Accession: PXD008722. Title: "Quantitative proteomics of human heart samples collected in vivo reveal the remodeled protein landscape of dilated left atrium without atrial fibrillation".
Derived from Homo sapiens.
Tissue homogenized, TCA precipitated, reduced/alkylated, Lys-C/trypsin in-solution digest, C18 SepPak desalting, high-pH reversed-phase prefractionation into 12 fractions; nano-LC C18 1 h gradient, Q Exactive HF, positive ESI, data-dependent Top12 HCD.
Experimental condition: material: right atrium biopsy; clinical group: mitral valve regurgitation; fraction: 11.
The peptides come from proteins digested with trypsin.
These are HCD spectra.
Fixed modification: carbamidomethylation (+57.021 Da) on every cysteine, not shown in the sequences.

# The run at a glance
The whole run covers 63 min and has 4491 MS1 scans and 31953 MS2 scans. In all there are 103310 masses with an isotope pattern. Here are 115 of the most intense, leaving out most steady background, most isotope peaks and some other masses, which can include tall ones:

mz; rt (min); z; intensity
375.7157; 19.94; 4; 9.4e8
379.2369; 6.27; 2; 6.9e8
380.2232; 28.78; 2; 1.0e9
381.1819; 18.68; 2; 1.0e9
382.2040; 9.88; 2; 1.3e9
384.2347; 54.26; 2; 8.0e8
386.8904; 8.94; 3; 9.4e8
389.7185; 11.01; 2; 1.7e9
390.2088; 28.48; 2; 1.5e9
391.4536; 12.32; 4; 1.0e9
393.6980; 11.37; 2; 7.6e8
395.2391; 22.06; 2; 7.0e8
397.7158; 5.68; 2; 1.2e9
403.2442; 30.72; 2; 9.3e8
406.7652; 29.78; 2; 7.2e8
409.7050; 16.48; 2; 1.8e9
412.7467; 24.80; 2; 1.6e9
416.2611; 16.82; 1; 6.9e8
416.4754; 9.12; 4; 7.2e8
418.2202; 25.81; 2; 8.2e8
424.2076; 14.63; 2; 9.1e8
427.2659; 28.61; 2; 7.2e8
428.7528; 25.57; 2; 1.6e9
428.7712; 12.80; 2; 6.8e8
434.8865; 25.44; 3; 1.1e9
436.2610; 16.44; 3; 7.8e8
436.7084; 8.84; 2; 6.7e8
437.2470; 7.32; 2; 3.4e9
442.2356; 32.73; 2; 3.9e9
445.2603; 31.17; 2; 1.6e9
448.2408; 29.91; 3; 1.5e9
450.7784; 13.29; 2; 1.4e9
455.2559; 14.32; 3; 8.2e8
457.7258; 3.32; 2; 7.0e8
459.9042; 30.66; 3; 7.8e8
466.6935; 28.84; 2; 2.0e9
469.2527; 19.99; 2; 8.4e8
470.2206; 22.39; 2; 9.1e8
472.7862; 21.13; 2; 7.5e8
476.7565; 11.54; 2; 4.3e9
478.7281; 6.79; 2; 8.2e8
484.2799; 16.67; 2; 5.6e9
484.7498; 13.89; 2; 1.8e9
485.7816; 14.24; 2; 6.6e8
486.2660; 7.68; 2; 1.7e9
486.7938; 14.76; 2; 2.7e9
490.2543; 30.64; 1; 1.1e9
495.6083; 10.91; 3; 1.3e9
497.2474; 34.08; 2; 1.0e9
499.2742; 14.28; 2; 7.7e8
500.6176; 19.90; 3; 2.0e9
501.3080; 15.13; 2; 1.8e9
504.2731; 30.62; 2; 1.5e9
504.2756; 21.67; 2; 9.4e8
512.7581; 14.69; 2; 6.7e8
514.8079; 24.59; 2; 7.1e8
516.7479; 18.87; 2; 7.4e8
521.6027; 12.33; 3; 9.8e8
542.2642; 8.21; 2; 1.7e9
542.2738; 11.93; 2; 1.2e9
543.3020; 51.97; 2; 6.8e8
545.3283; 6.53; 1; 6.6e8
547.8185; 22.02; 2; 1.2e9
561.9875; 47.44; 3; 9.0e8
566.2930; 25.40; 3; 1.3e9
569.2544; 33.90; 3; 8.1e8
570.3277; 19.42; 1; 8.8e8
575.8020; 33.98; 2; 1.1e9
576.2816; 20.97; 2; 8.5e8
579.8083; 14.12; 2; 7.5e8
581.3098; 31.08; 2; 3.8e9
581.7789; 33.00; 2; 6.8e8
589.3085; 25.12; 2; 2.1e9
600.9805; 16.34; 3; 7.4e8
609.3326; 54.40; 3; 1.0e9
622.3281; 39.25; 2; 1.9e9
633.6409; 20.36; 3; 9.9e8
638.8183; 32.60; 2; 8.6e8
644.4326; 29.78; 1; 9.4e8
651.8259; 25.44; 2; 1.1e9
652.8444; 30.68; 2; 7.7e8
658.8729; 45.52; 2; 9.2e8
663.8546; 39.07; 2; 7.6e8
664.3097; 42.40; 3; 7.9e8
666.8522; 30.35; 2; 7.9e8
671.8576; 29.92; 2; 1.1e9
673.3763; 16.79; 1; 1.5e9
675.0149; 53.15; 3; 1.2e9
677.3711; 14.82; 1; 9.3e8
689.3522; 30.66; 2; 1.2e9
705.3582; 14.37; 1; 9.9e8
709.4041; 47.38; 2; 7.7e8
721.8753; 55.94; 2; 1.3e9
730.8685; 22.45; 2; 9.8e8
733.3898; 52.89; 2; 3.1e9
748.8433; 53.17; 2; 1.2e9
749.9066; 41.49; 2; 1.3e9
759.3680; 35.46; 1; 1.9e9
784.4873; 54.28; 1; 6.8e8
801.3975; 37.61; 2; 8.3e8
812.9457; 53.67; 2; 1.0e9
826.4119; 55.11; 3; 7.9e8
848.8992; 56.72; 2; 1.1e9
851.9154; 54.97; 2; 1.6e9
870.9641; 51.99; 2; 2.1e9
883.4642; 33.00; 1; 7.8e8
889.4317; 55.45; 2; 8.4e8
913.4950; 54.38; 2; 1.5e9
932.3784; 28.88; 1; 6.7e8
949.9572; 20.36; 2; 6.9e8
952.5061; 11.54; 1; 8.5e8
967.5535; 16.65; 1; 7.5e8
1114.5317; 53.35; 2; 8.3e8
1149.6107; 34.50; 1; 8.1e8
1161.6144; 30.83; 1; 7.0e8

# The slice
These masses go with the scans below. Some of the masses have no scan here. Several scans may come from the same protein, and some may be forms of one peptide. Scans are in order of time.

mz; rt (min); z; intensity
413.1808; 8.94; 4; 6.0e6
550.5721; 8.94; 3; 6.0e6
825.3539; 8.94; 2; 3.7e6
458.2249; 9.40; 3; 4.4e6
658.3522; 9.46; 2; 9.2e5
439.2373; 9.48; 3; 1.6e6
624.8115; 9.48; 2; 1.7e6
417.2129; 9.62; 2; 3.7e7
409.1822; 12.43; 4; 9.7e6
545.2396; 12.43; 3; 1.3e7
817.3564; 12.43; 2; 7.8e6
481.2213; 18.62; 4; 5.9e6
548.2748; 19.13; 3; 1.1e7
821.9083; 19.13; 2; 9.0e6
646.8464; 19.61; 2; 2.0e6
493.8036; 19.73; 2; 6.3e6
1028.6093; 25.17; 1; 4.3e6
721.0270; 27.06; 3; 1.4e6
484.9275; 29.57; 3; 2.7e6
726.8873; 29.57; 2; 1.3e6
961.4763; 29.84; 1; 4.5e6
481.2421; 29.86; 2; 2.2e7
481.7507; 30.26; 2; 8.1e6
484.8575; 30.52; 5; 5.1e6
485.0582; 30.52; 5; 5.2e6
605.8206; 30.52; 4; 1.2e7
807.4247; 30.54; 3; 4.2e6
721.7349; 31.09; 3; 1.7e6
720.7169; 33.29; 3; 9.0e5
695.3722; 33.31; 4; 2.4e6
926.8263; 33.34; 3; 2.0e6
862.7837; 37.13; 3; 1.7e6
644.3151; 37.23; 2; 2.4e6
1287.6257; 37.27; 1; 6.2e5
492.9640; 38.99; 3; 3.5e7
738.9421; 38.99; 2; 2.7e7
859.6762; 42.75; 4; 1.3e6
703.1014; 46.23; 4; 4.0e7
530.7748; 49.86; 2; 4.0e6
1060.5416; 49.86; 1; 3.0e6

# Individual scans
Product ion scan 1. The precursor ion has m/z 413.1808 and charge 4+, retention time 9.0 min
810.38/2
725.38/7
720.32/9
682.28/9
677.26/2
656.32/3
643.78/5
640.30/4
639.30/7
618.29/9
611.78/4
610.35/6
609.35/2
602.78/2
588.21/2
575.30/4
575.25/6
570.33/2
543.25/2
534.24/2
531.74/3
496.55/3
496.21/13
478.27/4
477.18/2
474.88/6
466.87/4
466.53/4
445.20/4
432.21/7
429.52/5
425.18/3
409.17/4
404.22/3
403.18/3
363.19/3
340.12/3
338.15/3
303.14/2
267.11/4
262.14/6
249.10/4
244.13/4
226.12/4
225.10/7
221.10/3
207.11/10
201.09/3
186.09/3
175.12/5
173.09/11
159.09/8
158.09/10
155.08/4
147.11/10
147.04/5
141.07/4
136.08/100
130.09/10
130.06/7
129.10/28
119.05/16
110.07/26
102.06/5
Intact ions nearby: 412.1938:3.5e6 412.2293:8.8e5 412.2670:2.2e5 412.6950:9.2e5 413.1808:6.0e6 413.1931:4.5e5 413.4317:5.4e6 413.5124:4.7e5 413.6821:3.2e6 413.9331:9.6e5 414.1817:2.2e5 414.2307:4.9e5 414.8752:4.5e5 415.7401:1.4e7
Call: YAEHSHDKWSM(ox)DK - high, 99%
Interpreted peaks:
| m/z | ion |
|---|---|
| 102.06 | Imm-E |
| 110.07 | Imm-H |
| 129.10 | y1-18 |
| 130.09 | y1-17 |
| 136.08 | Imm-Y |
| 147.11 | y1 |
| 159.09 | Imm-W |
| 173.09 | int AE-28 |
| 201.09 | int AE |
| 207.11 | a2 |
| 225.10 | int HS |
| 244.13 | y2-18 |
| 249.10 | int EH-18 |
| 262.14 | y2 |
| 267.11 | int EH |
| 338.15 | int AEH |
| 340.12 | int SHD |
| 409.17 | y3 |
| 425.18 | int AEHS |
| 429.52 | y10^3 |
| 432.21 | y4-64 |
| 477.18 | int HSHD |
| 496.21 | y4 |
| 531.74 | y8^2 |
| 543.25 | y9-64^2 |
| 575.25 | y9^2 |
| 611.78 | y10-64^2 |
| 618.29 | y5-64 |
| 643.78 | y10^2 |
| 682.28 | y5 |
| 810.38 | y6 |

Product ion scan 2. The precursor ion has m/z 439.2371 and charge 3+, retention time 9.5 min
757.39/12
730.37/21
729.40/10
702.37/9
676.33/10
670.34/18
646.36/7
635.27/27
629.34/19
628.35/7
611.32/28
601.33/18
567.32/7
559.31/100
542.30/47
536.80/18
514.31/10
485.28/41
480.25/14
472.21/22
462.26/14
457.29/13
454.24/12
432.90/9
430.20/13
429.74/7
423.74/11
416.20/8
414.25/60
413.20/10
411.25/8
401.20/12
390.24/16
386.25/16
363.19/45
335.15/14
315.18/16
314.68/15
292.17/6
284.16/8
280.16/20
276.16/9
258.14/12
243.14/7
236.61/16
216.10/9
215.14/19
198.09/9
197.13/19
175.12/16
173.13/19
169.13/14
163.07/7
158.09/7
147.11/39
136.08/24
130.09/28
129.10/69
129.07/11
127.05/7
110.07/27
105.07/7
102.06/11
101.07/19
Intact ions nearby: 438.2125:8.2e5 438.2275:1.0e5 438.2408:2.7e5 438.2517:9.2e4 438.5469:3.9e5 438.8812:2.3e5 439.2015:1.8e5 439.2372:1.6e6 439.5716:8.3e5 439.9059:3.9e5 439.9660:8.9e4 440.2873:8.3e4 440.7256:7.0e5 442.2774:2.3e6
Call: RTGVAGSQPVSEK - high, 99%
Interpreted peaks:
| m/z | ion |
|---|---|
| 101.07 | Imm-Q |
| 102.06 | Imm-E |
| 129.07 | int AG |
| 129.10 | y1-18 |
| 130.09 | y1-17 |
| 147.11 | y1 |
| 158.09 | b3^2 |
| 169.13 | int PV-28 |
| 197.13 | int PV |
| 198.09 | int SQ-18 |
| 216.10 | int SQ |
| 243.14 | b5^2 |
| 258.14 | y2-18 |
| 276.16 | y2 |
| 280.16 | y5^2 |
| 284.16 | int PVS |
| 315.18 | b3 |
| 363.19 | y3 |
| 386.25 | a4 |
| 413.20 | int PVSE |
| 414.25 | b4 |
| 457.29 | a5 |
| 462.26 | y4 |
| 485.28 | b5 |
| 514.31 | a6 |
| 542.30 | b6 |
| 559.31 | y5 |
| 611.32 | b7-18 |
| 629.34 | b7 |
| 670.34 | y6-17 |
| 729.40 | a8 |
| 757.39 | b8 |

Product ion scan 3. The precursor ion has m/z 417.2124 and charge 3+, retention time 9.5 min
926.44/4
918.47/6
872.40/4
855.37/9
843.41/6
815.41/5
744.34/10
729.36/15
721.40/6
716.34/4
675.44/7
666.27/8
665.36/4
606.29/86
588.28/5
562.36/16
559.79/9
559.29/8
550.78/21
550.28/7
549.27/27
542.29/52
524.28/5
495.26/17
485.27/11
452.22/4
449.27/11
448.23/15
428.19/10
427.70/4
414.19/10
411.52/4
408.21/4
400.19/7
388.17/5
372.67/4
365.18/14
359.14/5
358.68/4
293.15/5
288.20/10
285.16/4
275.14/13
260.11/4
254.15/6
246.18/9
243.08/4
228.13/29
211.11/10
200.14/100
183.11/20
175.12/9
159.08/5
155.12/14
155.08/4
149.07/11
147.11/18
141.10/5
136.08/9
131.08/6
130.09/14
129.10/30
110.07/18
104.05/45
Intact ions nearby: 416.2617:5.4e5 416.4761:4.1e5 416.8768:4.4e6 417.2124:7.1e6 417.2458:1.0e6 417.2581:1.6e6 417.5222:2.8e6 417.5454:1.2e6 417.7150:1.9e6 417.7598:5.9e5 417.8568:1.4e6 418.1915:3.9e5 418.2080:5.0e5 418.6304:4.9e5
Call: MQASYREHVK isolated at M+1 - high, 99%
Interpreted peaks:
| m/z | ion |
|---|---|
| 104.05 | Imm-M |
| 110.07 | Imm-H |
| 129.10 | y1-18 |
| 130.09 | y1-17 |
| 136.08 | Imm-Y |
| 147.11 | y1 |
| 243.08 | b2-17 |
| 246.18 | y2 |
| 260.11 | b2 |
| 495.26 | y8^2 |
| 550.28 | y9-18^2 |
| 550.78 | y9-17^2 |
| 559.29 | y9^2 |
| 559.79 | y9^2 M+1 |
| 918.47 | y7 |

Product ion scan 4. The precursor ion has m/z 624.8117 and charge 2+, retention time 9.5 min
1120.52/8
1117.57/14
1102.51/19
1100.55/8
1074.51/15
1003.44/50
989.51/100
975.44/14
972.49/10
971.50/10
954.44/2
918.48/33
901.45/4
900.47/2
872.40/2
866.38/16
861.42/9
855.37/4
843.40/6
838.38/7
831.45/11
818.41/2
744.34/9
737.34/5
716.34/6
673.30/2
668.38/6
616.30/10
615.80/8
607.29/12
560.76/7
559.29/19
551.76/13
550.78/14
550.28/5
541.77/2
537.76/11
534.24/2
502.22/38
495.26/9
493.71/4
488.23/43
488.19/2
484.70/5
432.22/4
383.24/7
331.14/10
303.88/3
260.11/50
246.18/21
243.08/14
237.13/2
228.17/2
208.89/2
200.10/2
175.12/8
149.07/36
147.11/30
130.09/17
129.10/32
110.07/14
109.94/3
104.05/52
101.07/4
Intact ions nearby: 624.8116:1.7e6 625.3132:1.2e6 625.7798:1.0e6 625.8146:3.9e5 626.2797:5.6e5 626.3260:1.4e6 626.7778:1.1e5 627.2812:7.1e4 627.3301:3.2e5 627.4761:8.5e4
Call: MQASYREHVK - high, 99%
Interpreted peaks:
| m/z | ion |
|---|---|
| 101.07 | Imm-Q |
| 104.05 | Imm-M |
| 110.07 | Imm-H |
| 129.10 | y1-18 |
| 130.09 | y1-17 |
| 147.11 | y1 |
| 200.10 | int QA |
| 228.17 | y2-18 |
| 237.13 | int HV |
| 243.08 | b2-17 |
| 246.18 | y2 |
| 260.11 | b2 |
| 331.14 | b3 |
| 383.24 | y3 |
| 493.71 | b8-17^2 |
| 495.26 | y8^2 |
| 502.22 | b8^2 |
| 550.28 | y9-18^2 |
| 550.78 | y9-17^2 |
| 551.76 | b9^2 |
| 559.29 | y9^2 |
| 615.80 | prec-18^2 |
| 616.30 | prec-17^2 |
| 668.38 | y5 |
| 737.34 | b6 |
| 831.45 | y6 |
| 838.38 | a7 |
| 866.38 | b7 |
| 900.47 | y7-18 |
| 901.45 | y7-17 |
| 918.48 | y7 |
| 971.50 | y8-18 |
| 972.49 | y8-17 |
| 975.44 | a8 |
| 989.51 | y8 |
| 1003.44 | b8 |
| 1074.51 | a9 |
| 1100.55 | y9-17 |
| 1102.51 | b9 |
| 1117.57 | y9 |

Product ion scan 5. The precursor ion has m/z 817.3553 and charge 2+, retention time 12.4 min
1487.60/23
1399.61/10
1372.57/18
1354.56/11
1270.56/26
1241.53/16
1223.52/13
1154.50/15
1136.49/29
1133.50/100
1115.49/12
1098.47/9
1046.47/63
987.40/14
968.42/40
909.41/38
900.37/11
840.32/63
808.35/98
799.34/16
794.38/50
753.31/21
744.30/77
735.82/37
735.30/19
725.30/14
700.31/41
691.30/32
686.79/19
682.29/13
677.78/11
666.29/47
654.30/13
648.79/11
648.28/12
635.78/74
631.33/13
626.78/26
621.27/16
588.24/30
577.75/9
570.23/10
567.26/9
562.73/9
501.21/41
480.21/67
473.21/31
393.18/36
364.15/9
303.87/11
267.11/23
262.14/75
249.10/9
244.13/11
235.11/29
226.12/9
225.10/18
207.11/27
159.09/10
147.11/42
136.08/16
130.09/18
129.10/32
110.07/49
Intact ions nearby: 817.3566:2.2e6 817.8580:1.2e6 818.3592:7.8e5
Compared with scan 1, the neutral mass is about 16.00 Da lighter. The peaks in common include scan 1's y1 and y2. Moved by the same mass, divided by the ion's charge: scan 1's y3 to 393.18, y4 to 480.21, y5 to 666.29, y6 to 794.38, y9^2 to 567.26.
Call: YAEHSHDKWSMDK - high, 99%
Interpreted peaks:
| m/z | ion |
|---|---|
| 110.07 | Imm-H |
| 129.10 | y1-18 |
| 130.09 | y1-17 |
| 136.08 | Imm-Y |
| 147.11 | y1 |
| 159.09 | Imm-W |
| 207.11 | a2 |
| 225.10 | int HS |
| 235.11 | b2 |
| 244.13 | y2-18 |
| 249.10 | int EH-18 |
| 262.14 | y2 |
| 267.11 | int EH |
| 364.15 | b3 |
| 393.18 | y3 |
| 473.21 | a4 |
| 480.21 | y4 |
| 501.21 | b4 |
| 567.26 | y9^2 |
| 570.23 | b5-18 |
| 577.75 | b9^2 |
| 588.24 | b5 |
| 621.27 | b10^2 |
| 626.78 | y10-18^2 |
| 635.78 | y10^2 |
| 648.28 | y5-18 |
| 666.29 | y5 |
| 677.78 | b11-18^2 |
| 686.79 | b11^2 |
| 691.30 | y11-18^2 |
| 700.31 | y11^2 |
| 725.30 | b6 |
| 735.30 | b12-18^2 |
| 735.82 | y12^2 |
| 744.30 | b12^2 |
| 794.38 | y6 |
| 808.35 | prec-18^2 |
| 840.32 | b7 |
| 909.41 | y7 |
| 968.42 | b8 |
| 1046.47 | y8 |
| 1115.49 | y9-18 |
| 1133.50 | y9 |
| 1136.49 | b9-18 |
| 1154.50 | b9 |
| 1223.52 | b10-18 |
| 1241.53 | b10 |
| 1270.56 | y10 |
| 1354.56 | b11-18 |
| 1372.57 | b11 |
| 1399.61 | y11 |
| 1487.60 | b12 |

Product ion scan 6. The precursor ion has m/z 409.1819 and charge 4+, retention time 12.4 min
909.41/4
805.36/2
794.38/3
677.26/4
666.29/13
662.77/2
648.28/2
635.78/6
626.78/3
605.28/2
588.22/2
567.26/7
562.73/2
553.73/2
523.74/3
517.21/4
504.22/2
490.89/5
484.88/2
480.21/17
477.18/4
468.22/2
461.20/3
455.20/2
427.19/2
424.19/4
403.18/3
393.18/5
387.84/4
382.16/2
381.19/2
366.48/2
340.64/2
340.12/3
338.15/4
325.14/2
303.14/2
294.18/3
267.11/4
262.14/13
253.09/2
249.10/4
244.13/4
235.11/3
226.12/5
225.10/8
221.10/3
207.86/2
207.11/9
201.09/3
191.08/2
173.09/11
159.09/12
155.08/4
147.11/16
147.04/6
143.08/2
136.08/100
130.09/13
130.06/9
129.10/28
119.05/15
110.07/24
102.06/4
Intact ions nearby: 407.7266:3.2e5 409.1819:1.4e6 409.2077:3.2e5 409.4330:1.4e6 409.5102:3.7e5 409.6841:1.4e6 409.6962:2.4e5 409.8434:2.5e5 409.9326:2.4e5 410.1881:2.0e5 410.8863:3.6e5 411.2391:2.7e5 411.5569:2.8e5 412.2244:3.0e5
The same neutral mass as scan 5, at another charge and at about the same time. The peaks in common include that scan's y2, y3, y4, y5, y6, y7, y9^2 and y10^2.
Call: YAEHSHDKWSMDK - high, 99%
Interpreted peaks:
| m/z | ion |
|---|---|
| 102.06 | Imm-E |
| 110.07 | Imm-H |
| 129.10 | y1-18 |
| 130.09 | y1-17 |
| 136.08 | Imm-Y |
| 147.11 | y1 |
| 159.09 | Imm-W |
| 173.09 | int AE-28 |
| 201.09 | int AE |
| 207.11 | a2 |
| 225.10 | int HS |
| 235.11 | b2 |
| 244.13 | y2-18 |
| 249.10 | int EH-18 |
| 253.09 | int HD |
| 262.14 | y2 |
| 267.11 | int EH |
| 325.14 | y5-17^2 |
| 338.15 | int AEH |
| 340.12 | int SHD |
| 381.19 | int HDK |
| 393.18 | y3 |
| 424.19 | y10^3 |
| 468.22 | int SHDK |
| 477.18 | int HSHD |
| 480.21 | y4 |
| 490.89 | y12^3 |
| 523.74 | y8^2 |
| 567.26 | y9^2 |
| 626.78 | y10-18^2 |
| 635.78 | y10^2 |
| 648.28 | y5-18 |
| 666.29 | y5 |
| 794.38 | y6 |
| 909.41 | y7 |

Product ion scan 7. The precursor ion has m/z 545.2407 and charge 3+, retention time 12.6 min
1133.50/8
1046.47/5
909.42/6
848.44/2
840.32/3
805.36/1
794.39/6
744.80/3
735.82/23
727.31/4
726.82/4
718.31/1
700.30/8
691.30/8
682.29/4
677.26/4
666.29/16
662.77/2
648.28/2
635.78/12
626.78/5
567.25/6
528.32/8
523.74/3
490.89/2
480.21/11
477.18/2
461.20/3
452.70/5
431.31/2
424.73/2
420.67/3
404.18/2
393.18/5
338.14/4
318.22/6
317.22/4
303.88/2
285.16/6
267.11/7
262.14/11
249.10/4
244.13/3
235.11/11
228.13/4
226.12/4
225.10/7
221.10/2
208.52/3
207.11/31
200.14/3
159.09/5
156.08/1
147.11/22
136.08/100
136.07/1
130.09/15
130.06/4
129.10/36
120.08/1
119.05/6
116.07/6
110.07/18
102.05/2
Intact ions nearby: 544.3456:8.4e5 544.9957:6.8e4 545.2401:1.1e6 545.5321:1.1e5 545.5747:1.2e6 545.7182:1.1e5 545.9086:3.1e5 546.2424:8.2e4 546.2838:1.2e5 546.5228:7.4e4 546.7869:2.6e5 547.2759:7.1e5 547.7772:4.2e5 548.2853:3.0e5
Same neutral mass as scan 6, at another charge and at about the same time. The peaks in common include that scan's y4, y5, y6, y7, y8^2, y9^2, y10^2 and y12^3.
Call: YAEHSHDKWSMDK - high, 99%
Interpreted peaks:
| m/z | ion |
|---|---|
| 102.05 | Imm-E |
| 110.07 | Imm-H |
| 129.10 | y1-18 |
| 130.09 | y1-17 |
| 136.08 | Imm-Y |
| 147.11 | y1 |
| 159.09 | Imm-W |
| 207.11 | a2 |
| 225.10 | int HS |
| 235.11 | b2 |
| 244.13 | y2-18 |
| 249.10 | int EH-18 |
| 262.14 | y2 |
| 267.11 | int EH |
| 338.14 | int AEH |
| 393.18 | y3 |
| 420.67 | b7^2 |
| 477.18 | int HSHD |
| 480.21 | y4 |
| 490.89 | y12^3 |
| 523.74 | y8^2 |
| 567.25 | y9^2 |
| 626.78 | y10-18^2 |
| 635.78 | y10^2 |
| 648.28 | y5-18 |
| 666.29 | y5 |
| 691.30 | y11-18^2 |
| 700.30 | y11^2 |
| 726.82 | y12-18^2 |
| 727.31 | y12-17^2 |
| 735.82 | y12^2 |
| 794.39 | y6 |
| 840.32 | b7 |
| 909.42 | y7 |
| 1046.47 | y8 |
| 1133.50 | y9 |

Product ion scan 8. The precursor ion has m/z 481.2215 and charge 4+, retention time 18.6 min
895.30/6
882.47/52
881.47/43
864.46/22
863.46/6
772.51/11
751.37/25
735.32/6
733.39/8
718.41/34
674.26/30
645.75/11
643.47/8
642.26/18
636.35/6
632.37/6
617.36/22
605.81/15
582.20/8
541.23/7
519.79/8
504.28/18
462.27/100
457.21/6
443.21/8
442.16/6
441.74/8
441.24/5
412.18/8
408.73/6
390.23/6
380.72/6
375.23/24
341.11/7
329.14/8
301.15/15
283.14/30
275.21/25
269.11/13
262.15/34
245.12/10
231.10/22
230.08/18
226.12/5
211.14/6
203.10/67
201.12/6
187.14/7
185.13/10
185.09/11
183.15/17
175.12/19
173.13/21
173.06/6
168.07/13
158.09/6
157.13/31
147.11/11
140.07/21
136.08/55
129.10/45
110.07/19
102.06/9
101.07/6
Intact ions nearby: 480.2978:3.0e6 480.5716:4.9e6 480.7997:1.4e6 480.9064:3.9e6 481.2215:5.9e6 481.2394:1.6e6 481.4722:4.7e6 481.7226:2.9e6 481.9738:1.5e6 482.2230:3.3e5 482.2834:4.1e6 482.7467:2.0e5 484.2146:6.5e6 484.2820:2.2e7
Call: AIMHHEGHM(ox)DDGISLSR - fairly high, 90% or AIM(ox)HHEGHMDDGISLSR - very low, 10%
The peaks do not settle the modification site.
Interpreted peaks (best match):
| m/z | ion |
|---|---|
| 102.06 | Imm-E |
| 110.07 | Imm-H |
| 157.13 | a2 |
| 158.09 | y1-17 |
| 175.12 | y1 |
| 185.13 | b2 |
| 245.12 | y2-17 |
| 262.15 | y2 |
| 375.23 | y3 |
| 457.21 | b8^2 |
| 462.27 | y4 |
| 632.37 | y6 |
| 645.75 | b11^2 |
| 674.26 | b12^2 |
| 735.32 | y13^2 |
Likely co-fragmented peptide: TEGDGVYTLNDKK/3 at m/z 480.57, with y1 147.11, b2 231.10, y2 275.21, y3 390.23, y4 504.28, y5 617.36, y6 718.41, y7 881.47

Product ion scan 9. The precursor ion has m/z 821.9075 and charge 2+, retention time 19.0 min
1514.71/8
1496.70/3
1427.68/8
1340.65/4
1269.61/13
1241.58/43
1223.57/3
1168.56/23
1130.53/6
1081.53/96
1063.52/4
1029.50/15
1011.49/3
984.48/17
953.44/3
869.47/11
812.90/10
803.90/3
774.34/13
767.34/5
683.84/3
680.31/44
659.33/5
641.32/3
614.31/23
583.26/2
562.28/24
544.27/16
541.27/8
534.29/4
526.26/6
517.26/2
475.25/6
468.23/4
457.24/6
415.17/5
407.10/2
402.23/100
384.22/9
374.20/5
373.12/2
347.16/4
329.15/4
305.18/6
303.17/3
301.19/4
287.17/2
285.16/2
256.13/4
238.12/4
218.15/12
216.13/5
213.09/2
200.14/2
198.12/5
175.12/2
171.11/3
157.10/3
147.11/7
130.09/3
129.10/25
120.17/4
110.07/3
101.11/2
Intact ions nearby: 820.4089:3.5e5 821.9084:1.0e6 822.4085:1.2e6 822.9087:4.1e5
Call: KSSATSPPICPDPSAK - high, 99%
Interpreted peaks:
| m/z | ion |
|---|---|
| 101.11 | a1 |
| 129.10 | y1-18 |
| 130.09 | y1-17 |
| 147.11 | y1 |
| 198.12 | b2-18 |
| 200.14 | y2-18 |
| 213.09 | int PD |
| 216.13 | b2 |
| 218.15 | y2 |
| 238.12 | int PSA-18 |
| 256.13 | int PSA |
| 285.16 | b3-18 |
| 287.17 | y3-18 |
| 303.17 | b3 |
| 305.18 | y3 |
| 347.16 | int SSAT |
| 373.12 | int CPD |
| 374.20 | b4 |
| 384.22 | y4-18 |
| 402.23 | y4 |
| 457.24 | b5-18 |
| 468.23 | int PPIC |
| 475.25 | b5 |
| 517.26 | y5 |
| 534.29 | a6 |
| 541.27 | y10^2 |
| 544.27 | b6-18 |
| 562.28 | b6 |
| 583.26 | int PICPD |
| 614.31 | y6 |
| 641.32 | b7-18 |
| 659.33 | b7 |
| 680.31 | int PPICPD |
| 774.34 | y7 |
| 812.90 | prec-18^2 |
| 869.47 | b9 |
| 984.48 | y9 |
| 1011.49 | b10-18 |
| 1029.50 | b10 |
| 1063.52 | y10-18 |
| 1081.53 | y10 |
| 1168.56 | y11 |
| 1223.57 | b12-18 |
| 1241.58 | b12 |
| 1269.61 | y12 |
| 1340.65 | y13 |
| 1427.68 | y14 |
| 1496.70 | b15 |
| 1514.71 | y15 |

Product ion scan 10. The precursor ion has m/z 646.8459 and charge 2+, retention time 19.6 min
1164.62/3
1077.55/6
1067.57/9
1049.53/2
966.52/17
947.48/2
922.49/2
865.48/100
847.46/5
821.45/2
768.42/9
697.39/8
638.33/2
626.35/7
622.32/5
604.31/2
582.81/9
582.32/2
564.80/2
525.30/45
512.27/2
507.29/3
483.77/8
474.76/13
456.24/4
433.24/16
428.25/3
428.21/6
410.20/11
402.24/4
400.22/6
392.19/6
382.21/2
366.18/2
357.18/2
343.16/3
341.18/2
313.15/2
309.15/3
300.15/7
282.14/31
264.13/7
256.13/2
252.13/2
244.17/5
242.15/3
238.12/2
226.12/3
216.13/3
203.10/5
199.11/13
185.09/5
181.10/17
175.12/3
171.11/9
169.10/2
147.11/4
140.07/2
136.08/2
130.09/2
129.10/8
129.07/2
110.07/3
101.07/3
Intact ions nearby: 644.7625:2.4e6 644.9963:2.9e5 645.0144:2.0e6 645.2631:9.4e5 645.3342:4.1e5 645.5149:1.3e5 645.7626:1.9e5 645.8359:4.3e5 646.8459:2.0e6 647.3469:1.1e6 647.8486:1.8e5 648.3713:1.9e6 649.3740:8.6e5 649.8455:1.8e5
Call: GAPTTPAATPPSPK - high, 99%
Interpreted peaks:
| m/z | ion |
|---|---|
| 101.07 | a2 |
| 129.07 | b2 |
| 129.10 | y1-18 |
| 130.09 | y1-17 |
| 147.11 | y1 |
| 169.10 | int AP |
| 171.11 | int PT-28 |
| 181.10 | int PT-18 |
| 185.09 | int PS |
| 199.11 | int PT |
| 203.10 | int TT |
| 226.12 | b3 |
| 244.17 | y2 |
| 264.13 | int PPS-18 |
| 282.14 | int PPS |
| 300.15 | int PTT |
| 309.15 | b4-18 |
| 341.18 | int TPAA |
| 400.22 | a5 |
| 410.20 | b5-18 |
| 428.21 | b5 |
| 428.25 | y4 |
| 433.24 | y9^2 |
| 474.76 | y10-18^2 |
| 483.77 | y10^2 |
| 507.29 | y5-18 |
| 525.30 | y5 |
| 582.81 | y12^2 |
| 626.35 | y6 |
| 638.33 | prec-17^2 |
| 697.39 | y7 |
| 768.42 | y8 |
| 847.46 | y9-18 |
| 865.48 | y9 |
| 966.52 | y10 |
| 1067.57 | y11 |
| 1164.62 | y12 |

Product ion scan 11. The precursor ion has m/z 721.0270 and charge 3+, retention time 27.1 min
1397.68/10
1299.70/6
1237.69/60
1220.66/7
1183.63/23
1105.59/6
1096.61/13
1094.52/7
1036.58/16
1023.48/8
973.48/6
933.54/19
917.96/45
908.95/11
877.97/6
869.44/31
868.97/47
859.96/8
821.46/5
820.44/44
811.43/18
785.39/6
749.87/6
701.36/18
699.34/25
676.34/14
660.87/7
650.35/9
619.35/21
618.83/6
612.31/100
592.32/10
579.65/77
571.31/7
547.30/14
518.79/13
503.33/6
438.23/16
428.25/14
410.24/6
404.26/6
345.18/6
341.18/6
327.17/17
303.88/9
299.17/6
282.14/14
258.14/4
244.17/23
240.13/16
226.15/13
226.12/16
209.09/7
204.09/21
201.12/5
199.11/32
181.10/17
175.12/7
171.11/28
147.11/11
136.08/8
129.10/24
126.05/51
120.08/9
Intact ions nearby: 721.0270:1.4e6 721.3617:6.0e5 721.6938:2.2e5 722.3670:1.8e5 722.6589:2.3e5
Call: GAPTPPAATPPS(ph)PKGGPATPSPK - fairly high, 90%
Interpreted peaks:
| m/z | ion |
|---|---|
| 129.10 | y1-18 |
| 147.11 | y1 |
| 226.12 | b3 |
| 226.15 | y2-18 |
| 240.13 | int PAA |
| 244.17 | y2 |
| 282.14 | int PSP |
| 299.17 | a4 |
| 327.17 | b4 |
| 341.18 | int PAAT |
| 410.24 | y4-18 |
| 428.25 | y4 |
| 438.23 | int PPAAT |
| 518.79 | y11^2 |
| 650.35 | y14-98^2 |
| 699.34 | y14^2 |
| 749.87 | y15^2 |
| 785.39 | y16^2 |
| 811.43 | y9 |
| 820.44 | y18-98^2 |
| 868.97 | y19-98^2 |
| 869.44 | y18^2 |
| 908.95 | y19-18^2 |
| 917.96 | y19^2 |
| 1036.58 | y11 |
| 1105.59 | y12-98 |
| 1299.70 | y14-98 |
| 1397.68 | y14 |

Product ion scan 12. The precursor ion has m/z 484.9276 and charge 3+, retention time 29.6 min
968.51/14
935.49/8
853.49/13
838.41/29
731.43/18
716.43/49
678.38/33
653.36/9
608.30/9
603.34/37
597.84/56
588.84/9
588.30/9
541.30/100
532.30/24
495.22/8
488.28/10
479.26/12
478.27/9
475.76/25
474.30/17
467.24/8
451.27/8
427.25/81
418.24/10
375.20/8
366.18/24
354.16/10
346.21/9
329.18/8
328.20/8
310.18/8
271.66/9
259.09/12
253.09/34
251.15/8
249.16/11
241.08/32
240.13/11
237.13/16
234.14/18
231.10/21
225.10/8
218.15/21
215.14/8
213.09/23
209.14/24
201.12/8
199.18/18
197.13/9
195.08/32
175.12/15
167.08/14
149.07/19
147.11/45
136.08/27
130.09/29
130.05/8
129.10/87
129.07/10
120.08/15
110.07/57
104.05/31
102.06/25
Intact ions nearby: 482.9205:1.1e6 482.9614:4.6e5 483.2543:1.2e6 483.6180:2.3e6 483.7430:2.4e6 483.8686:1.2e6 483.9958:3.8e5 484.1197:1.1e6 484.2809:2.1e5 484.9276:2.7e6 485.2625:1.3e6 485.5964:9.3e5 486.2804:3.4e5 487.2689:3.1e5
Call: EELLDHLEKQAK - high, 99%
Interpreted peaks:
| m/z | ion |
|---|---|
| 102.06 | a1 |
| 110.07 | Imm-H |
| 129.10 | y1-18 |
| 130.09 | y1-17 |
| 147.11 | y1 |
| 201.12 | y2-17 |
| 218.15 | y2 |
| 225.10 | int DH-28 |
| 231.10 | a2 |
| 241.08 | b2-18 |
| 251.15 | int HL |
| 253.09 | int DH |
| 259.09 | b2 |
| 328.20 | y3-18 |
| 329.18 | y3-17 |
| 346.21 | y3 |
| 354.16 | b3-18 |
| 366.18 | int LDH |
| 418.24 | y7-18^2 |
| 427.25 | y7^2 |
| 474.30 | y4 |
| 475.76 | y8-18^2 |
| 479.26 | int LLDH |
| 495.22 | int DHLE |
| 532.30 | y9-18^2 |
| 541.30 | y9^2 |
| 588.84 | y10-18^2 |
| 597.84 | y10^2 |
| 603.34 | y5 |
| 653.36 | y11-18^2 |
| 716.43 | y6 |
| 853.49 | y7 |
| 968.51 | y8 |

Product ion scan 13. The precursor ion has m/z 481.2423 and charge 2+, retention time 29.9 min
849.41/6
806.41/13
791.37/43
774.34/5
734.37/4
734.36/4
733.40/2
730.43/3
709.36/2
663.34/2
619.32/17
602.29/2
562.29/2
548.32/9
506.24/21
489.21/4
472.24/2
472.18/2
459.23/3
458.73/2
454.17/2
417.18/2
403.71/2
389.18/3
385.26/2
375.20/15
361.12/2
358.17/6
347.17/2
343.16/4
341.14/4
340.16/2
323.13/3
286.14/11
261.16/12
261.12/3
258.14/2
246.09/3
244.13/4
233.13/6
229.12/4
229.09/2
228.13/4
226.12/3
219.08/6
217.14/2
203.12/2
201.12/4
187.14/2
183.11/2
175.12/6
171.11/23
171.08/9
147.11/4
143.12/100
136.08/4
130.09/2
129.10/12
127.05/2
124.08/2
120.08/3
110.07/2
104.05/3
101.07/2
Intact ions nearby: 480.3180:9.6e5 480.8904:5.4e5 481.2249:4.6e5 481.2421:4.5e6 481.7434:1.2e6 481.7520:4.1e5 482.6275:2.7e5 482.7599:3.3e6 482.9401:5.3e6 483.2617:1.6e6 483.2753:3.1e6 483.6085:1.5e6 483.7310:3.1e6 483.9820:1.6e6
Call: GLGDIMNNK - high, 99%
Interpreted peaks:
| m/z | ion |
|---|---|
| 104.05 | Imm-M |
| 129.10 | y1-18 |
| 130.09 | y1-17 |
| 143.12 | a2 |
| 147.11 | y1 |
| 171.11 | b2 |
| 201.12 | int DI-28 |
| 228.13 | b3 |
| 229.09 | int NN |
| 229.12 | int DI |
| 244.13 | y2-17 |
| 246.09 | int MN |
| 261.16 | y2 |
| 286.14 | int LGD |
| 343.16 | b4 |
| 358.17 | y3-17 |
| 375.20 | y3 |
| 417.18 | int GDIM |
| 472.24 | prec-18^2 |
| 489.21 | y4-17 |
| 506.24 | y4 |
| 602.29 | y5-17 |
| 619.32 | y5 |
| 774.34 | y7-17 |
| 791.37 | y7 |

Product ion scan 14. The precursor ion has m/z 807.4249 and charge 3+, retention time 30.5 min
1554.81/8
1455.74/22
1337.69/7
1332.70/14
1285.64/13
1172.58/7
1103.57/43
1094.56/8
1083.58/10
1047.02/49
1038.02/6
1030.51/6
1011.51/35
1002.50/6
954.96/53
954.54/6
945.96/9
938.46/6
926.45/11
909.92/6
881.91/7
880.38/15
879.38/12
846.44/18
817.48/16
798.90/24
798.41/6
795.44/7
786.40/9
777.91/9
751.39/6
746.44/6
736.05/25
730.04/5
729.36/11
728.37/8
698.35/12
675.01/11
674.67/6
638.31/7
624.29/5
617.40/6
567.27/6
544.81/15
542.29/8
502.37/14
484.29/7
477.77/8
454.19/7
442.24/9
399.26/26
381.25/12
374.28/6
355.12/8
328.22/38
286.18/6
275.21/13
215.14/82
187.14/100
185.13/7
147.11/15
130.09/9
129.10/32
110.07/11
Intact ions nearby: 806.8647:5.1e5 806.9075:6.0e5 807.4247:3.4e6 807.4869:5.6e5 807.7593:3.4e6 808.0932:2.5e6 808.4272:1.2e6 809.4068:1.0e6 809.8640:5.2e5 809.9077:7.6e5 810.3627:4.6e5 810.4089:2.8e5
Call: TLLALGCHVGISDEHAEDKVKK - high, 99%
Interpreted peaks:
| m/z | ion |
|---|---|
| 110.07 | Imm-H |
| 129.10 | y1-18 |
| 130.09 | y1-17 |
| 147.11 | y1 |
| 185.13 | int LA |
| 187.14 | a2 |
| 215.14 | b2 |
| 275.21 | y2 |
| 328.22 | b3 |
| 355.12 | int GCH |
| 374.28 | y3 |
| 381.25 | b4-18 |
| 399.26 | b4 |
| 454.19 | int GCHV |
| 477.77 | y8^2 |
| 502.37 | y4 |
| 542.29 | y9^2 |
| 617.40 | y5 |
| 698.35 | y19^3 |
| 728.37 | y13^2 |
| 736.05 | y20^3 |
| 746.44 | y6 |
| 777.91 | y14^2 |
| 817.48 | y7 |
| 846.44 | y15^2 |
| 926.45 | y16^2 |
| 945.96 | y17-18^2 |
| 954.54 | y8 |
| 954.96 | y17^2 |
| 1002.50 | y18-18^2 |
| 1011.51 | y18^2 |
| 1038.02 | y19-18^2 |
| 1047.02 | y19^2 |
| 1083.58 | y9 |
| 1094.56 | y20-18^2 |
| 1103.57 | y20^2 |
| 1285.64 | y11 |
| 1337.69 | b13 |
| 1455.74 | y13 |
| 1554.81 | y14 |

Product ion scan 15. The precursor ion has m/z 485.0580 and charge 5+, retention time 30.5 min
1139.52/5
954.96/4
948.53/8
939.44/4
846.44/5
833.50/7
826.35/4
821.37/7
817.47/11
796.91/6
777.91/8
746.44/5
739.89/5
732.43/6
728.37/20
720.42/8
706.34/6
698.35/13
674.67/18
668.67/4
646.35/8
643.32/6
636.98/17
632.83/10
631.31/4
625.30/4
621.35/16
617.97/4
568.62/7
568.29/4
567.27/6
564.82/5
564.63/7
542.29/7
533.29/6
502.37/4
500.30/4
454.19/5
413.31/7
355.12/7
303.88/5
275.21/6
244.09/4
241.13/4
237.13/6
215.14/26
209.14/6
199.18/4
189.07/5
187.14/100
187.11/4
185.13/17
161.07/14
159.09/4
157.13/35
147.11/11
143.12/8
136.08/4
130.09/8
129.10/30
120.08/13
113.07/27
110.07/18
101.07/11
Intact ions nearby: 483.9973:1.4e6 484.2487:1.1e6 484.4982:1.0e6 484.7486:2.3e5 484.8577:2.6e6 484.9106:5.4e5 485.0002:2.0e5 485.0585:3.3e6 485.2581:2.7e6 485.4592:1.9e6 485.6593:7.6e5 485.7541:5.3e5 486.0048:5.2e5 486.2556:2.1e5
Call: TLLALGCHVGISDEHAEDKVKK isolated at M+1 - high, 99%
Interpreted peaks:
| m/z | ion |
|---|---|
| 110.07 | Imm-H |
| 129.10 | y1-18 |
| 130.09 | y1-17 |
| 147.11 | y1 |
| 157.13 | int LA-28 |
| 185.13 | int LA |
| 187.14 | a2 |
| 209.14 | int HV-28 |
| 215.14 | b2 |
| 237.13 | int HV |
| 275.21 | y2 |
| 355.12 | int GCH |
| 454.19 | int GCHV |
| 502.37 | y4 |
| 533.29 | y9-18^2 |
| 542.29 | y9^2 |
| 564.63 | y15^3 |
| 617.97 | y16^3 |
| 636.98 | y17^3 |
| 643.32 | y11^2 |
| 674.67 | y18^3 |
| 698.35 | y19^3 |
| 728.37 | y13^2 |
| 746.44 | y6 |
| 777.91 | y14^2 |
| 817.47 | y7 |
| 846.44 | y15^2 |
| 954.96 | y17^2 |

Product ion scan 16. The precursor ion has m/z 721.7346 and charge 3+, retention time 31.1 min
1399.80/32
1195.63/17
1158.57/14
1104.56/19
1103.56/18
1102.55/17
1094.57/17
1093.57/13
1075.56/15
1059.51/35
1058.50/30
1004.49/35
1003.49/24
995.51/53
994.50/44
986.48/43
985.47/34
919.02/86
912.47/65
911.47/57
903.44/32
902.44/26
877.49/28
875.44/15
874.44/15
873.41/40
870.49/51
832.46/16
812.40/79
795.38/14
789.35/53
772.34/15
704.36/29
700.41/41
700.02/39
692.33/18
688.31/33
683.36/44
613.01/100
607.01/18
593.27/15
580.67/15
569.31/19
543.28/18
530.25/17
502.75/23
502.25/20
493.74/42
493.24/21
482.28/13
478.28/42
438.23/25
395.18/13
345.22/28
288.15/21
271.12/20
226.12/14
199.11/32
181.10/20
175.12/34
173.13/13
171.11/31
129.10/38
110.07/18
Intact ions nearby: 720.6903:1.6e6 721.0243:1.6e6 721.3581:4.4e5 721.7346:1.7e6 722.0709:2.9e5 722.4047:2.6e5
Call: GAPTPPAATPPSLKGGLATPPHK - fairly high, 90%
Interpreted peaks:
| m/z | ion |
|---|---|
| 110.07 | Imm-H |
| 129.10 | y1-18 |
| 226.12 | b3 |
| 478.28 | y4 |
| 700.41 | y14^2 |
| 870.49 | y18^2 |
| 877.49 | y9 |
| 919.02 | y19^2 |
| 1399.80 | y14 |

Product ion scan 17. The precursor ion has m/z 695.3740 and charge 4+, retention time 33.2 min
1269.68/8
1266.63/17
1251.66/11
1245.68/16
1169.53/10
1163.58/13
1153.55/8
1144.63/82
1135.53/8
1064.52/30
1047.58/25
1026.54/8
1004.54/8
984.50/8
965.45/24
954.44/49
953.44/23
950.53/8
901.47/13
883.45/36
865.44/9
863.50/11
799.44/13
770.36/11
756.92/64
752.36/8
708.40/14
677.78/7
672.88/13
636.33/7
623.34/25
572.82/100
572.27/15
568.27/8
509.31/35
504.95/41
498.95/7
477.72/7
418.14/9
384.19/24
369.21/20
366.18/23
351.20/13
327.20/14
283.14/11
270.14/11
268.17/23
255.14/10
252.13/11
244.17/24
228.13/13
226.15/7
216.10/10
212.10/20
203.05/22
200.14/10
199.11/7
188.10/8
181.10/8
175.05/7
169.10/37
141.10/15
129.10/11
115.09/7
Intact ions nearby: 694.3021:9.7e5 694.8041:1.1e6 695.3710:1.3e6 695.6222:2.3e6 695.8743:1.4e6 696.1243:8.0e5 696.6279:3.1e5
Call: GGPATPSSKGDPTLPAVTPPSPKEPPAPK - high, 99%
Interpreted peaks:
| m/z | ion |
|---|---|
| 129.10 | y1-18 |
| 141.10 | int PA-28 |
| 169.10 | int PA |
| 181.10 | int TP-18 |
| 199.11 | int TP |
| 212.10 | b3 |
| 226.15 | y2-18 |
| 244.17 | y2 |
| 252.13 | int PAT-18 |
| 255.14 | a4 |
| 268.17 | int PAV |
| 270.14 | int PAT |
| 283.14 | b4 |
| 366.18 | b5-18 |
| 369.21 | int PAVT |
| 384.19 | b5 |
| 504.95 | y15^3 |
| 509.31 | y5 |
| 568.27 | b7 |
| 572.27 | int PSSKGD |
| 572.82 | y11^2 |
| 623.34 | y12^2 |
| 636.33 | int PPSPKE |
| 672.88 | y13^2 |
| 708.40 | y14^2 |
| 756.92 | y15^2 |
| 863.50 | y8 |
| 950.53 | y9 |
| 1047.58 | y10 |
| 1135.53 | b13-18 |
| 1144.63 | y11 |
| 1153.55 | b13 |
| 1245.68 | y12 |
| 1266.63 | b14 |

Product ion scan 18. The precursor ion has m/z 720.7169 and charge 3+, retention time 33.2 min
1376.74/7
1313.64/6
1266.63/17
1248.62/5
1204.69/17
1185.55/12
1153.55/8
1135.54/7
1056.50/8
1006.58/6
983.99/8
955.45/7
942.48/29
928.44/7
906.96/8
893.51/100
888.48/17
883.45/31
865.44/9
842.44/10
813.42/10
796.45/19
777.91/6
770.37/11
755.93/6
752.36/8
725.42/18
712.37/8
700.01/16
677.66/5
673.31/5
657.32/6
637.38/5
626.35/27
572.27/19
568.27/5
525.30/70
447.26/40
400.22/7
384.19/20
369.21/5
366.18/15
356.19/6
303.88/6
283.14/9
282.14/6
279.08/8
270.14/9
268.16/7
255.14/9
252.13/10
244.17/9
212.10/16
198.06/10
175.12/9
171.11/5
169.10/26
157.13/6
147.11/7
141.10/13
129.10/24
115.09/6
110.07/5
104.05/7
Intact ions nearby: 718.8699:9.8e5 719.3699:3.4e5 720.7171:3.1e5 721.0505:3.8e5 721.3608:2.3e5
Call: GGPATPSSKGDPTLPAVTPPSPK isolated at M+1 - high, 99%
Interpreted peaks:
| m/z | ion |
|---|---|
| 129.10 | y1-18 |
| 141.10 | int PA-28 |
| 147.11 | y1 |
| 169.10 | int PA |
| 171.11 | int AV |
| 212.10 | b3 |
| 244.17 | y2 |
| 252.13 | int PAT-18 |
| 255.14 | a4 |
| 268.16 | int PAV |
| 270.14 | int PAT |
| 282.14 | int PPS |
| 283.14 | b4 |
| 356.19 | a5 |
| 366.18 | b5-18 |
| 369.21 | int PAVT |
| 384.19 | b5 |
| 400.22 | int PSSK |
| 447.26 | y9^2 |
| 525.30 | y5 |
| 568.27 | b7 |
| 572.27 | int PSSKGD |
| 626.35 | y6 |
| 725.42 | y7 |
| 796.45 | y8 |
| 888.48 | y18^2 |
| 893.51 | y9 |
| 955.45 | b11 |
| 1006.58 | y10 |
| 1135.54 | b13-18 |
| 1153.55 | b13 |
| 1204.69 | y12 |
| 1248.62 | b14-18 |
| 1266.63 | b14 |
| 1376.74 | y14 |

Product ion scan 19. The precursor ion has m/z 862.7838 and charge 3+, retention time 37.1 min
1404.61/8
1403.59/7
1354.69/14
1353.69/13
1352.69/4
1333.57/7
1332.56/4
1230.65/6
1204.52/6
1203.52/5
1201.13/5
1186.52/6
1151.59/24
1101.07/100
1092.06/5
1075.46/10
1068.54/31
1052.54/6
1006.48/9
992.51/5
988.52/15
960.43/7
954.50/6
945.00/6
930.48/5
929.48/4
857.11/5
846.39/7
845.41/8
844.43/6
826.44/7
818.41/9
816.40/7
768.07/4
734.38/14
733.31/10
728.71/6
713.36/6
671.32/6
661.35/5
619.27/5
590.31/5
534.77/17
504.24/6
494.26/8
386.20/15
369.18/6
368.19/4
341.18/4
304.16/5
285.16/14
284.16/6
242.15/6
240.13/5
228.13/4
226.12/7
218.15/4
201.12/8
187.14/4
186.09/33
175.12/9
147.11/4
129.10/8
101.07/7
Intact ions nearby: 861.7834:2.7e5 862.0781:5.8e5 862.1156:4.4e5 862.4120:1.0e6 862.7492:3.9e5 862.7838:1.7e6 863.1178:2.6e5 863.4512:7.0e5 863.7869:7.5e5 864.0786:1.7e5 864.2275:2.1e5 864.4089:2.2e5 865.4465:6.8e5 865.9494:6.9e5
Call: ANVTPQSSSELRPTTTAALASGVEAK - fairly high, 90%
Interpreted peaks:
| m/z | ion |
|---|---|
| 101.07 | Imm-Q |
| 129.10 | y1-18 |
| 147.11 | y1 |
| 186.09 | b2 |
| 201.12 | y2-17 |
| 218.15 | y2 |
| 226.12 | int PQ |
| 285.16 | b3 |
| 368.19 | b4-18 |
| 369.18 | b4-17 |
| 386.20 | b4 |
| 590.31 | y6 |
| 661.35 | y7 |
| 768.07 | y23^3 |
| 857.11 | prec-17^3 |
| 945.00 | y19^2 |
| 954.50 | b19-18^2 |
| 988.52 | y20^2 |
| 1052.54 | y21^2 |
| 1092.06 | y22-18^2 |
| 1101.07 | y22^2 |
| 1151.59 | y23^2 |
| 1201.13 | y24^2 |

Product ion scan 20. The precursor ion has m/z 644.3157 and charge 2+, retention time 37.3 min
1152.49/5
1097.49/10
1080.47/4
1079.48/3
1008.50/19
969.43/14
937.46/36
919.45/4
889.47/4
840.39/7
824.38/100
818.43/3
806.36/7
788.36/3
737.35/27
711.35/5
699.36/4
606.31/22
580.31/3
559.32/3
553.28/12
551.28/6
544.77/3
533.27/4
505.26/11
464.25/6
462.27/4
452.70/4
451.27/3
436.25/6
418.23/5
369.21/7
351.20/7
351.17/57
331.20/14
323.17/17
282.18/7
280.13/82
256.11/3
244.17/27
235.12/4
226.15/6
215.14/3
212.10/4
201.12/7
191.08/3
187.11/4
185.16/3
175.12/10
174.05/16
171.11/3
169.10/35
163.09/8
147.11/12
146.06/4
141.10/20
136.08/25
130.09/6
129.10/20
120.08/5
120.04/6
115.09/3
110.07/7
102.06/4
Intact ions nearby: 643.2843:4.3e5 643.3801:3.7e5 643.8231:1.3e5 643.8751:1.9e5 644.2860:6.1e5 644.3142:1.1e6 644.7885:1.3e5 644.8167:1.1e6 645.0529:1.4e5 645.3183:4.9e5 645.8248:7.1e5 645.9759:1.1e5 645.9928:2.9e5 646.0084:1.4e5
Call: (pyro)-QAPALSMTSSSPK - high, 99%
Interpreted peaks:
| m/z | ion |
|---|---|
| 129.10 | y1-18 |
| 130.09 | y1-17 |
| 141.10 | int AP-28 |
| 147.11 | y1 |
| 169.10 | int AP |
| 201.12 | int LS |
| 226.15 | y2-18 |
| 244.17 | y2 |
| 280.13 | b3 |
| 282.18 | int PAL |
| 323.17 | a4 |
| 331.20 | y3 |
| 351.17 | b4 |
| 369.21 | int PALS |
| 418.23 | y4 |
| 436.25 | a5 |
| 464.25 | b5 |
| 505.26 | y5 |
| 533.27 | b6-18 |
| 551.28 | b6 |
| 553.28 | y11^2 |
| 606.31 | y6 |
| 737.35 | y7 |
| 806.36 | y8-18 |
| 824.38 | y8 |
| 919.45 | y9-18 |
| 937.46 | y9 |
| 1008.50 | y10 |

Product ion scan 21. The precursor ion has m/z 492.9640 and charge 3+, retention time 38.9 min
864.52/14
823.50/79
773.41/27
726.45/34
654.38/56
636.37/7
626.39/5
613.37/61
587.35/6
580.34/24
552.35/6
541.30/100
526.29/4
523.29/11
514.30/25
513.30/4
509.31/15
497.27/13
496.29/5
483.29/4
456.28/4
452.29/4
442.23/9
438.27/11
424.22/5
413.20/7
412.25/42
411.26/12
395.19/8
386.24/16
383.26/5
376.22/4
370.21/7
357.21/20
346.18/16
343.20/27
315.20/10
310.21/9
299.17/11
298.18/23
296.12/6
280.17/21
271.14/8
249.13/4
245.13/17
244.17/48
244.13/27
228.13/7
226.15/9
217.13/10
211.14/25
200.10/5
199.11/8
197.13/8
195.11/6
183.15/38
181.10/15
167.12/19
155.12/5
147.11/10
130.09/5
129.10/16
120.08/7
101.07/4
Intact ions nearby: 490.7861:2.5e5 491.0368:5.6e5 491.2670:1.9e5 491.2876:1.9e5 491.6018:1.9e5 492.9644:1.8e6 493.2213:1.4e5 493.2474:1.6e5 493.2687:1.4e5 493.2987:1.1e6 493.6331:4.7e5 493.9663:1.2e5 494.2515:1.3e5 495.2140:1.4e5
Call: KDPTVLPLVQAAPK - high, 99%
Interpreted peaks:
| m/z | ion |
|---|---|
| 101.07 | Imm-Q |
| 129.10 | y1-18 |
| 130.09 | y1-17 |
| 147.11 | y1 |
| 181.10 | int PT-18 |
| 183.15 | int LP-28 |
| 199.11 | int PT |
| 200.10 | int QA |
| 211.14 | int LP |
| 226.15 | y2-18 |
| 228.13 | int VQ |
| 244.13 | b2 |
| 244.17 | y2 |
| 271.14 | int QAA |
| 298.18 | y3-17 |
| 299.17 | int VQA |
| 310.21 | int VLP |
| 315.20 | y3 |
| 370.21 | int VQAA |
| 376.22 | b7^2 |
| 386.24 | y4 |
| 411.26 | int PTVL |
| 412.25 | y8^2 |
| 413.20 | int DPTV |
| 424.22 | b4-18 |
| 438.27 | int PLVQ |
| 442.23 | b4 |
| 497.27 | y5-17 |
| 509.31 | int PLVQA |
| 513.30 | a5 |
| 514.30 | y5 |
| 523.29 | b5-18 |
| 541.30 | b5 |
| 580.34 | int PLVQAA |
| 613.37 | y6 |
| 626.39 | a6 |
| 636.37 | b6-18 |
| 654.38 | b6 |
| 726.45 | y7 |
| 823.50 | y8 |
| 864.52 | b8 |

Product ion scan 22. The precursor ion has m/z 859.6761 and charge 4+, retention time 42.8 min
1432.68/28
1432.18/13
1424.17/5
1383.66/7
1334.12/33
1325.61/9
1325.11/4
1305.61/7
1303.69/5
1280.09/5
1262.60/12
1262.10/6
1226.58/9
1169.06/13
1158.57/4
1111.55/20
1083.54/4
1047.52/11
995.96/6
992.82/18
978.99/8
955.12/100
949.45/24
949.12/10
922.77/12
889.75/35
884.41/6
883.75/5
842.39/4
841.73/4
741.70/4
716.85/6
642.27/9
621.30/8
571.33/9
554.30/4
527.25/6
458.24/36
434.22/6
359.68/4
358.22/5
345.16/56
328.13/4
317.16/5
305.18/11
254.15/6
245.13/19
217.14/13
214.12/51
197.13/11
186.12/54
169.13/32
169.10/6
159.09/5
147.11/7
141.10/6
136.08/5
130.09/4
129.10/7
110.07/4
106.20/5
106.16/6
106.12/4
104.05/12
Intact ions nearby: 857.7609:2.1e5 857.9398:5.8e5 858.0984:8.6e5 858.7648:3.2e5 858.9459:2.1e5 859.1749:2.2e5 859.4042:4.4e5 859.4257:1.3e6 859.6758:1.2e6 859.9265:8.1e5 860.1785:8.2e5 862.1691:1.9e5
Call: NVMLLPVGSADDGAHSQNEKLNRYNYIEGTK isolated at M+2 - high, 99%
Interpreted peaks:
| m/z | ion |
|---|---|
| 104.05 | Imm-M |
| 110.07 | Imm-H |
| 129.10 | y1-18 |
| 130.09 | y1-17 |
| 136.08 | Imm-Y |
| 147.11 | y1 |
| 169.13 | int PV-28 |
| 186.12 | a2 |
| 197.13 | int PV |
| 214.12 | b2 |
| 217.14 | int ML-28 |
| 245.13 | int ML |
| 254.15 | int PVG |
| 305.18 | y3 |
| 317.16 | a3 |
| 328.13 | b3-17 |
| 345.16 | b3 |
| 358.22 | int MLL |
| 434.22 | y4 |
| 458.24 | b4 |
| 527.25 | int PVGSAD |
| 554.30 | b5-17 |
| 571.33 | b5 |
| 841.73 | y22^3 |
| 889.75 | y24^3 |
| 922.77 | y25^3 |
| 955.12 | y26^3 |
| 978.99 | y16^2 |
| 992.82 | y27^3 |
| 1047.52 | y17^2 |
| 1111.55 | y19^2 |
| 1169.06 | y20^2 |
| 1226.58 | y21^2 |
| 1262.10 | y22^2 |
| 1262.60 | y22^2 M+1 |
| 1305.61 | y23^2 |
| 1325.11 | y24-18^2 |
| 1325.61 | y24-17^2 |
| 1334.12 | y24^2 |
| 1383.66 | y25^2 |
| 1432.18 | y26^2 |
| 1432.68 | y26^2 M+1 |

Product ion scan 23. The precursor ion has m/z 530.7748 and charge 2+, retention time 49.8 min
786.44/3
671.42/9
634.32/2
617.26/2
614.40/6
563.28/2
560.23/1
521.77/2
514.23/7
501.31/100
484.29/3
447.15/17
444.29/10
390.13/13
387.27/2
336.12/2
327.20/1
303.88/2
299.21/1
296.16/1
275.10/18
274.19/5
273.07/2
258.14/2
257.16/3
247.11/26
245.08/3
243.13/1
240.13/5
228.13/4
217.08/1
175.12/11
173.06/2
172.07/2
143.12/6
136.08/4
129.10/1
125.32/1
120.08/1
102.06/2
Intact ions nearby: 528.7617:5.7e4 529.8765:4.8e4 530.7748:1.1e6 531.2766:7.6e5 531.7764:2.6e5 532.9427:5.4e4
Call: (pyro)-QYDGIGGLVR - high, 99%
Interpreted peaks:
| m/z | ion |
|---|---|
| 136.08 | Imm-Y |
| 173.06 | int DG |
| 175.12 | y1 |
| 228.13 | int GIG |
| 247.11 | a2 |
| 257.16 | y2-17 |
| 274.19 | y2 |
| 275.10 | b2 |
| 327.20 | int GGLV |
| 336.12 | int YDG |
| 387.27 | y3 |
| 390.13 | b3 |
| 444.29 | y4 |
| 447.15 | b4 |
| 484.29 | y5-17 |
| 501.31 | y5 |
| 521.77 | prec-18^2 |
| 560.23 | b5 |
| 614.40 | y6 |
| 617.26 | b6 |
| 671.42 | y7 |
| 786.44 | y8 |

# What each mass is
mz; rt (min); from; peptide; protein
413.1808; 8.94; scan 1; YAEHSHDKWSM(ox)DK; RYR2
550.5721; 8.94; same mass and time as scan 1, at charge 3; YAEHSHDKWSM(ox)DK; RYR2
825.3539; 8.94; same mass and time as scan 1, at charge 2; YAEHSHDKWSM(ox)DK; RYR2
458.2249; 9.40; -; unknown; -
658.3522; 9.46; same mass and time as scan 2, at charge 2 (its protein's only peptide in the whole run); RTGVAGSQPVSEK; USE1 (rests on one peptide)
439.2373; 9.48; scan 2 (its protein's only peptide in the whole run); RTGVAGSQPVSEK; USE1 (rests on one peptide)
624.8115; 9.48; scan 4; MQASYREHVK; RRBP1
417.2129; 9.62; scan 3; MQASYREHVK isolated at M+1; RRBP1
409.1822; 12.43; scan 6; YAEHSHDKWSMDK; RYR2
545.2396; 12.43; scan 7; YAEHSHDKWSMDK; RYR2
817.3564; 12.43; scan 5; YAEHSHDKWSMDK; RYR2
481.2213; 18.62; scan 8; AIMHHEGHM(ox)DDGISLSR (site uncertain); RYR2
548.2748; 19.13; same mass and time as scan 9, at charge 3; KSSATSPPICPDPSAK; NACA
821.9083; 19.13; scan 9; KSSATSPPICPDPSAK; NACA
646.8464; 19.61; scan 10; GAPTTPAATPPSPK; NACA
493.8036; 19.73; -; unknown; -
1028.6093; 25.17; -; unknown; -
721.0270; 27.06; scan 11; GAPTPPAATPPS(ph)PKGGPATPSPK; NACA
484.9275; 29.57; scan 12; EELLDHLEKQAK; TMOD1
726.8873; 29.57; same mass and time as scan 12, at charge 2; EELLDHLEKQAK; TMOD1
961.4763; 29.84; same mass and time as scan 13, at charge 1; GLGDIMNNK; RYR2 (or a close relative)
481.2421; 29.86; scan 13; GLGDIMNNK; RYR2 (or a close relative)
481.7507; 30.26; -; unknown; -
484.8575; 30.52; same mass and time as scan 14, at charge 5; TLLALGCHVGISDEHAEDKVKK; RYR2
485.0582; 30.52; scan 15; TLLALGCHVGISDEHAEDKVKK isolated at M+1; RYR2
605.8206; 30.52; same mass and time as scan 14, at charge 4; TLLALGCHVGISDEHAEDKVKK; RYR2
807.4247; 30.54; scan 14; TLLALGCHVGISDEHAEDKVKK; RYR2
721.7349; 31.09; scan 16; GAPTPPAATPPSLKGGLATPPHK; NACA
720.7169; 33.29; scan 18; GGPATPSSKGDPTLPAVTPPSPK isolated at M+1; NACA
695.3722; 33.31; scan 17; GGPATPSSKGDPTLPAVTPPSPKEPPAPK; NACA
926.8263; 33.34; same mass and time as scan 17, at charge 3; GGPATPSSKGDPTLPAVTPPSPKEPPAPK; NACA
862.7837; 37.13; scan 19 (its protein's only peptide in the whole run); ANVTPQSSSELRPTTTAALASGVEAK; PLCB4 (rests on one peptide)
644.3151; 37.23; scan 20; (pyro)-QAPALSMTSSSPK; NACA
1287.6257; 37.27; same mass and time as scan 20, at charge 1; (pyro)-QAPALSMTSSSPK; NACA
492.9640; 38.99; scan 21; KDPTVLPLVQAAPK; NACA
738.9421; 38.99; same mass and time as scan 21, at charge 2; KDPTVLPLVQAAPK; NACA
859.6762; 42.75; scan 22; NVMLLPVGSADDGAHSQNEKLNRYNYIEGTK isolated at M+2; CNDP2
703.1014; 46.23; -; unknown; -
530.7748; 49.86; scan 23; (pyro)-QYDGIGGLVR; RYR2
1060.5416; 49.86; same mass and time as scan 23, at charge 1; (pyro)-QYDGIGGLVR; RYR2

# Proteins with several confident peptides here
- Scans 1, 5, 6, 7, 8, 13, 14, 15 and 23: 5 peptides of Ryanodine receptor 2 (RYR2, Q92736). These scans cover residues 391-407, 942-963, 2091-2100, 2145-2153 and 2724-2736 of its 4967 residues. 1 of the peptides could also come from a close relative.
- Scans 9, 10, 11, 16, 17, 18, 20 and 21: 8 peptides of Nascent polypeptide-associated complex subunit alpha, muscle-specific form (NACA, E9PAV3). These scans cover residues 555-568, 907-919, 938-960, 1124-1137, 1262-1284, 1454-1482 and 1708-1723 of its 2078 residues.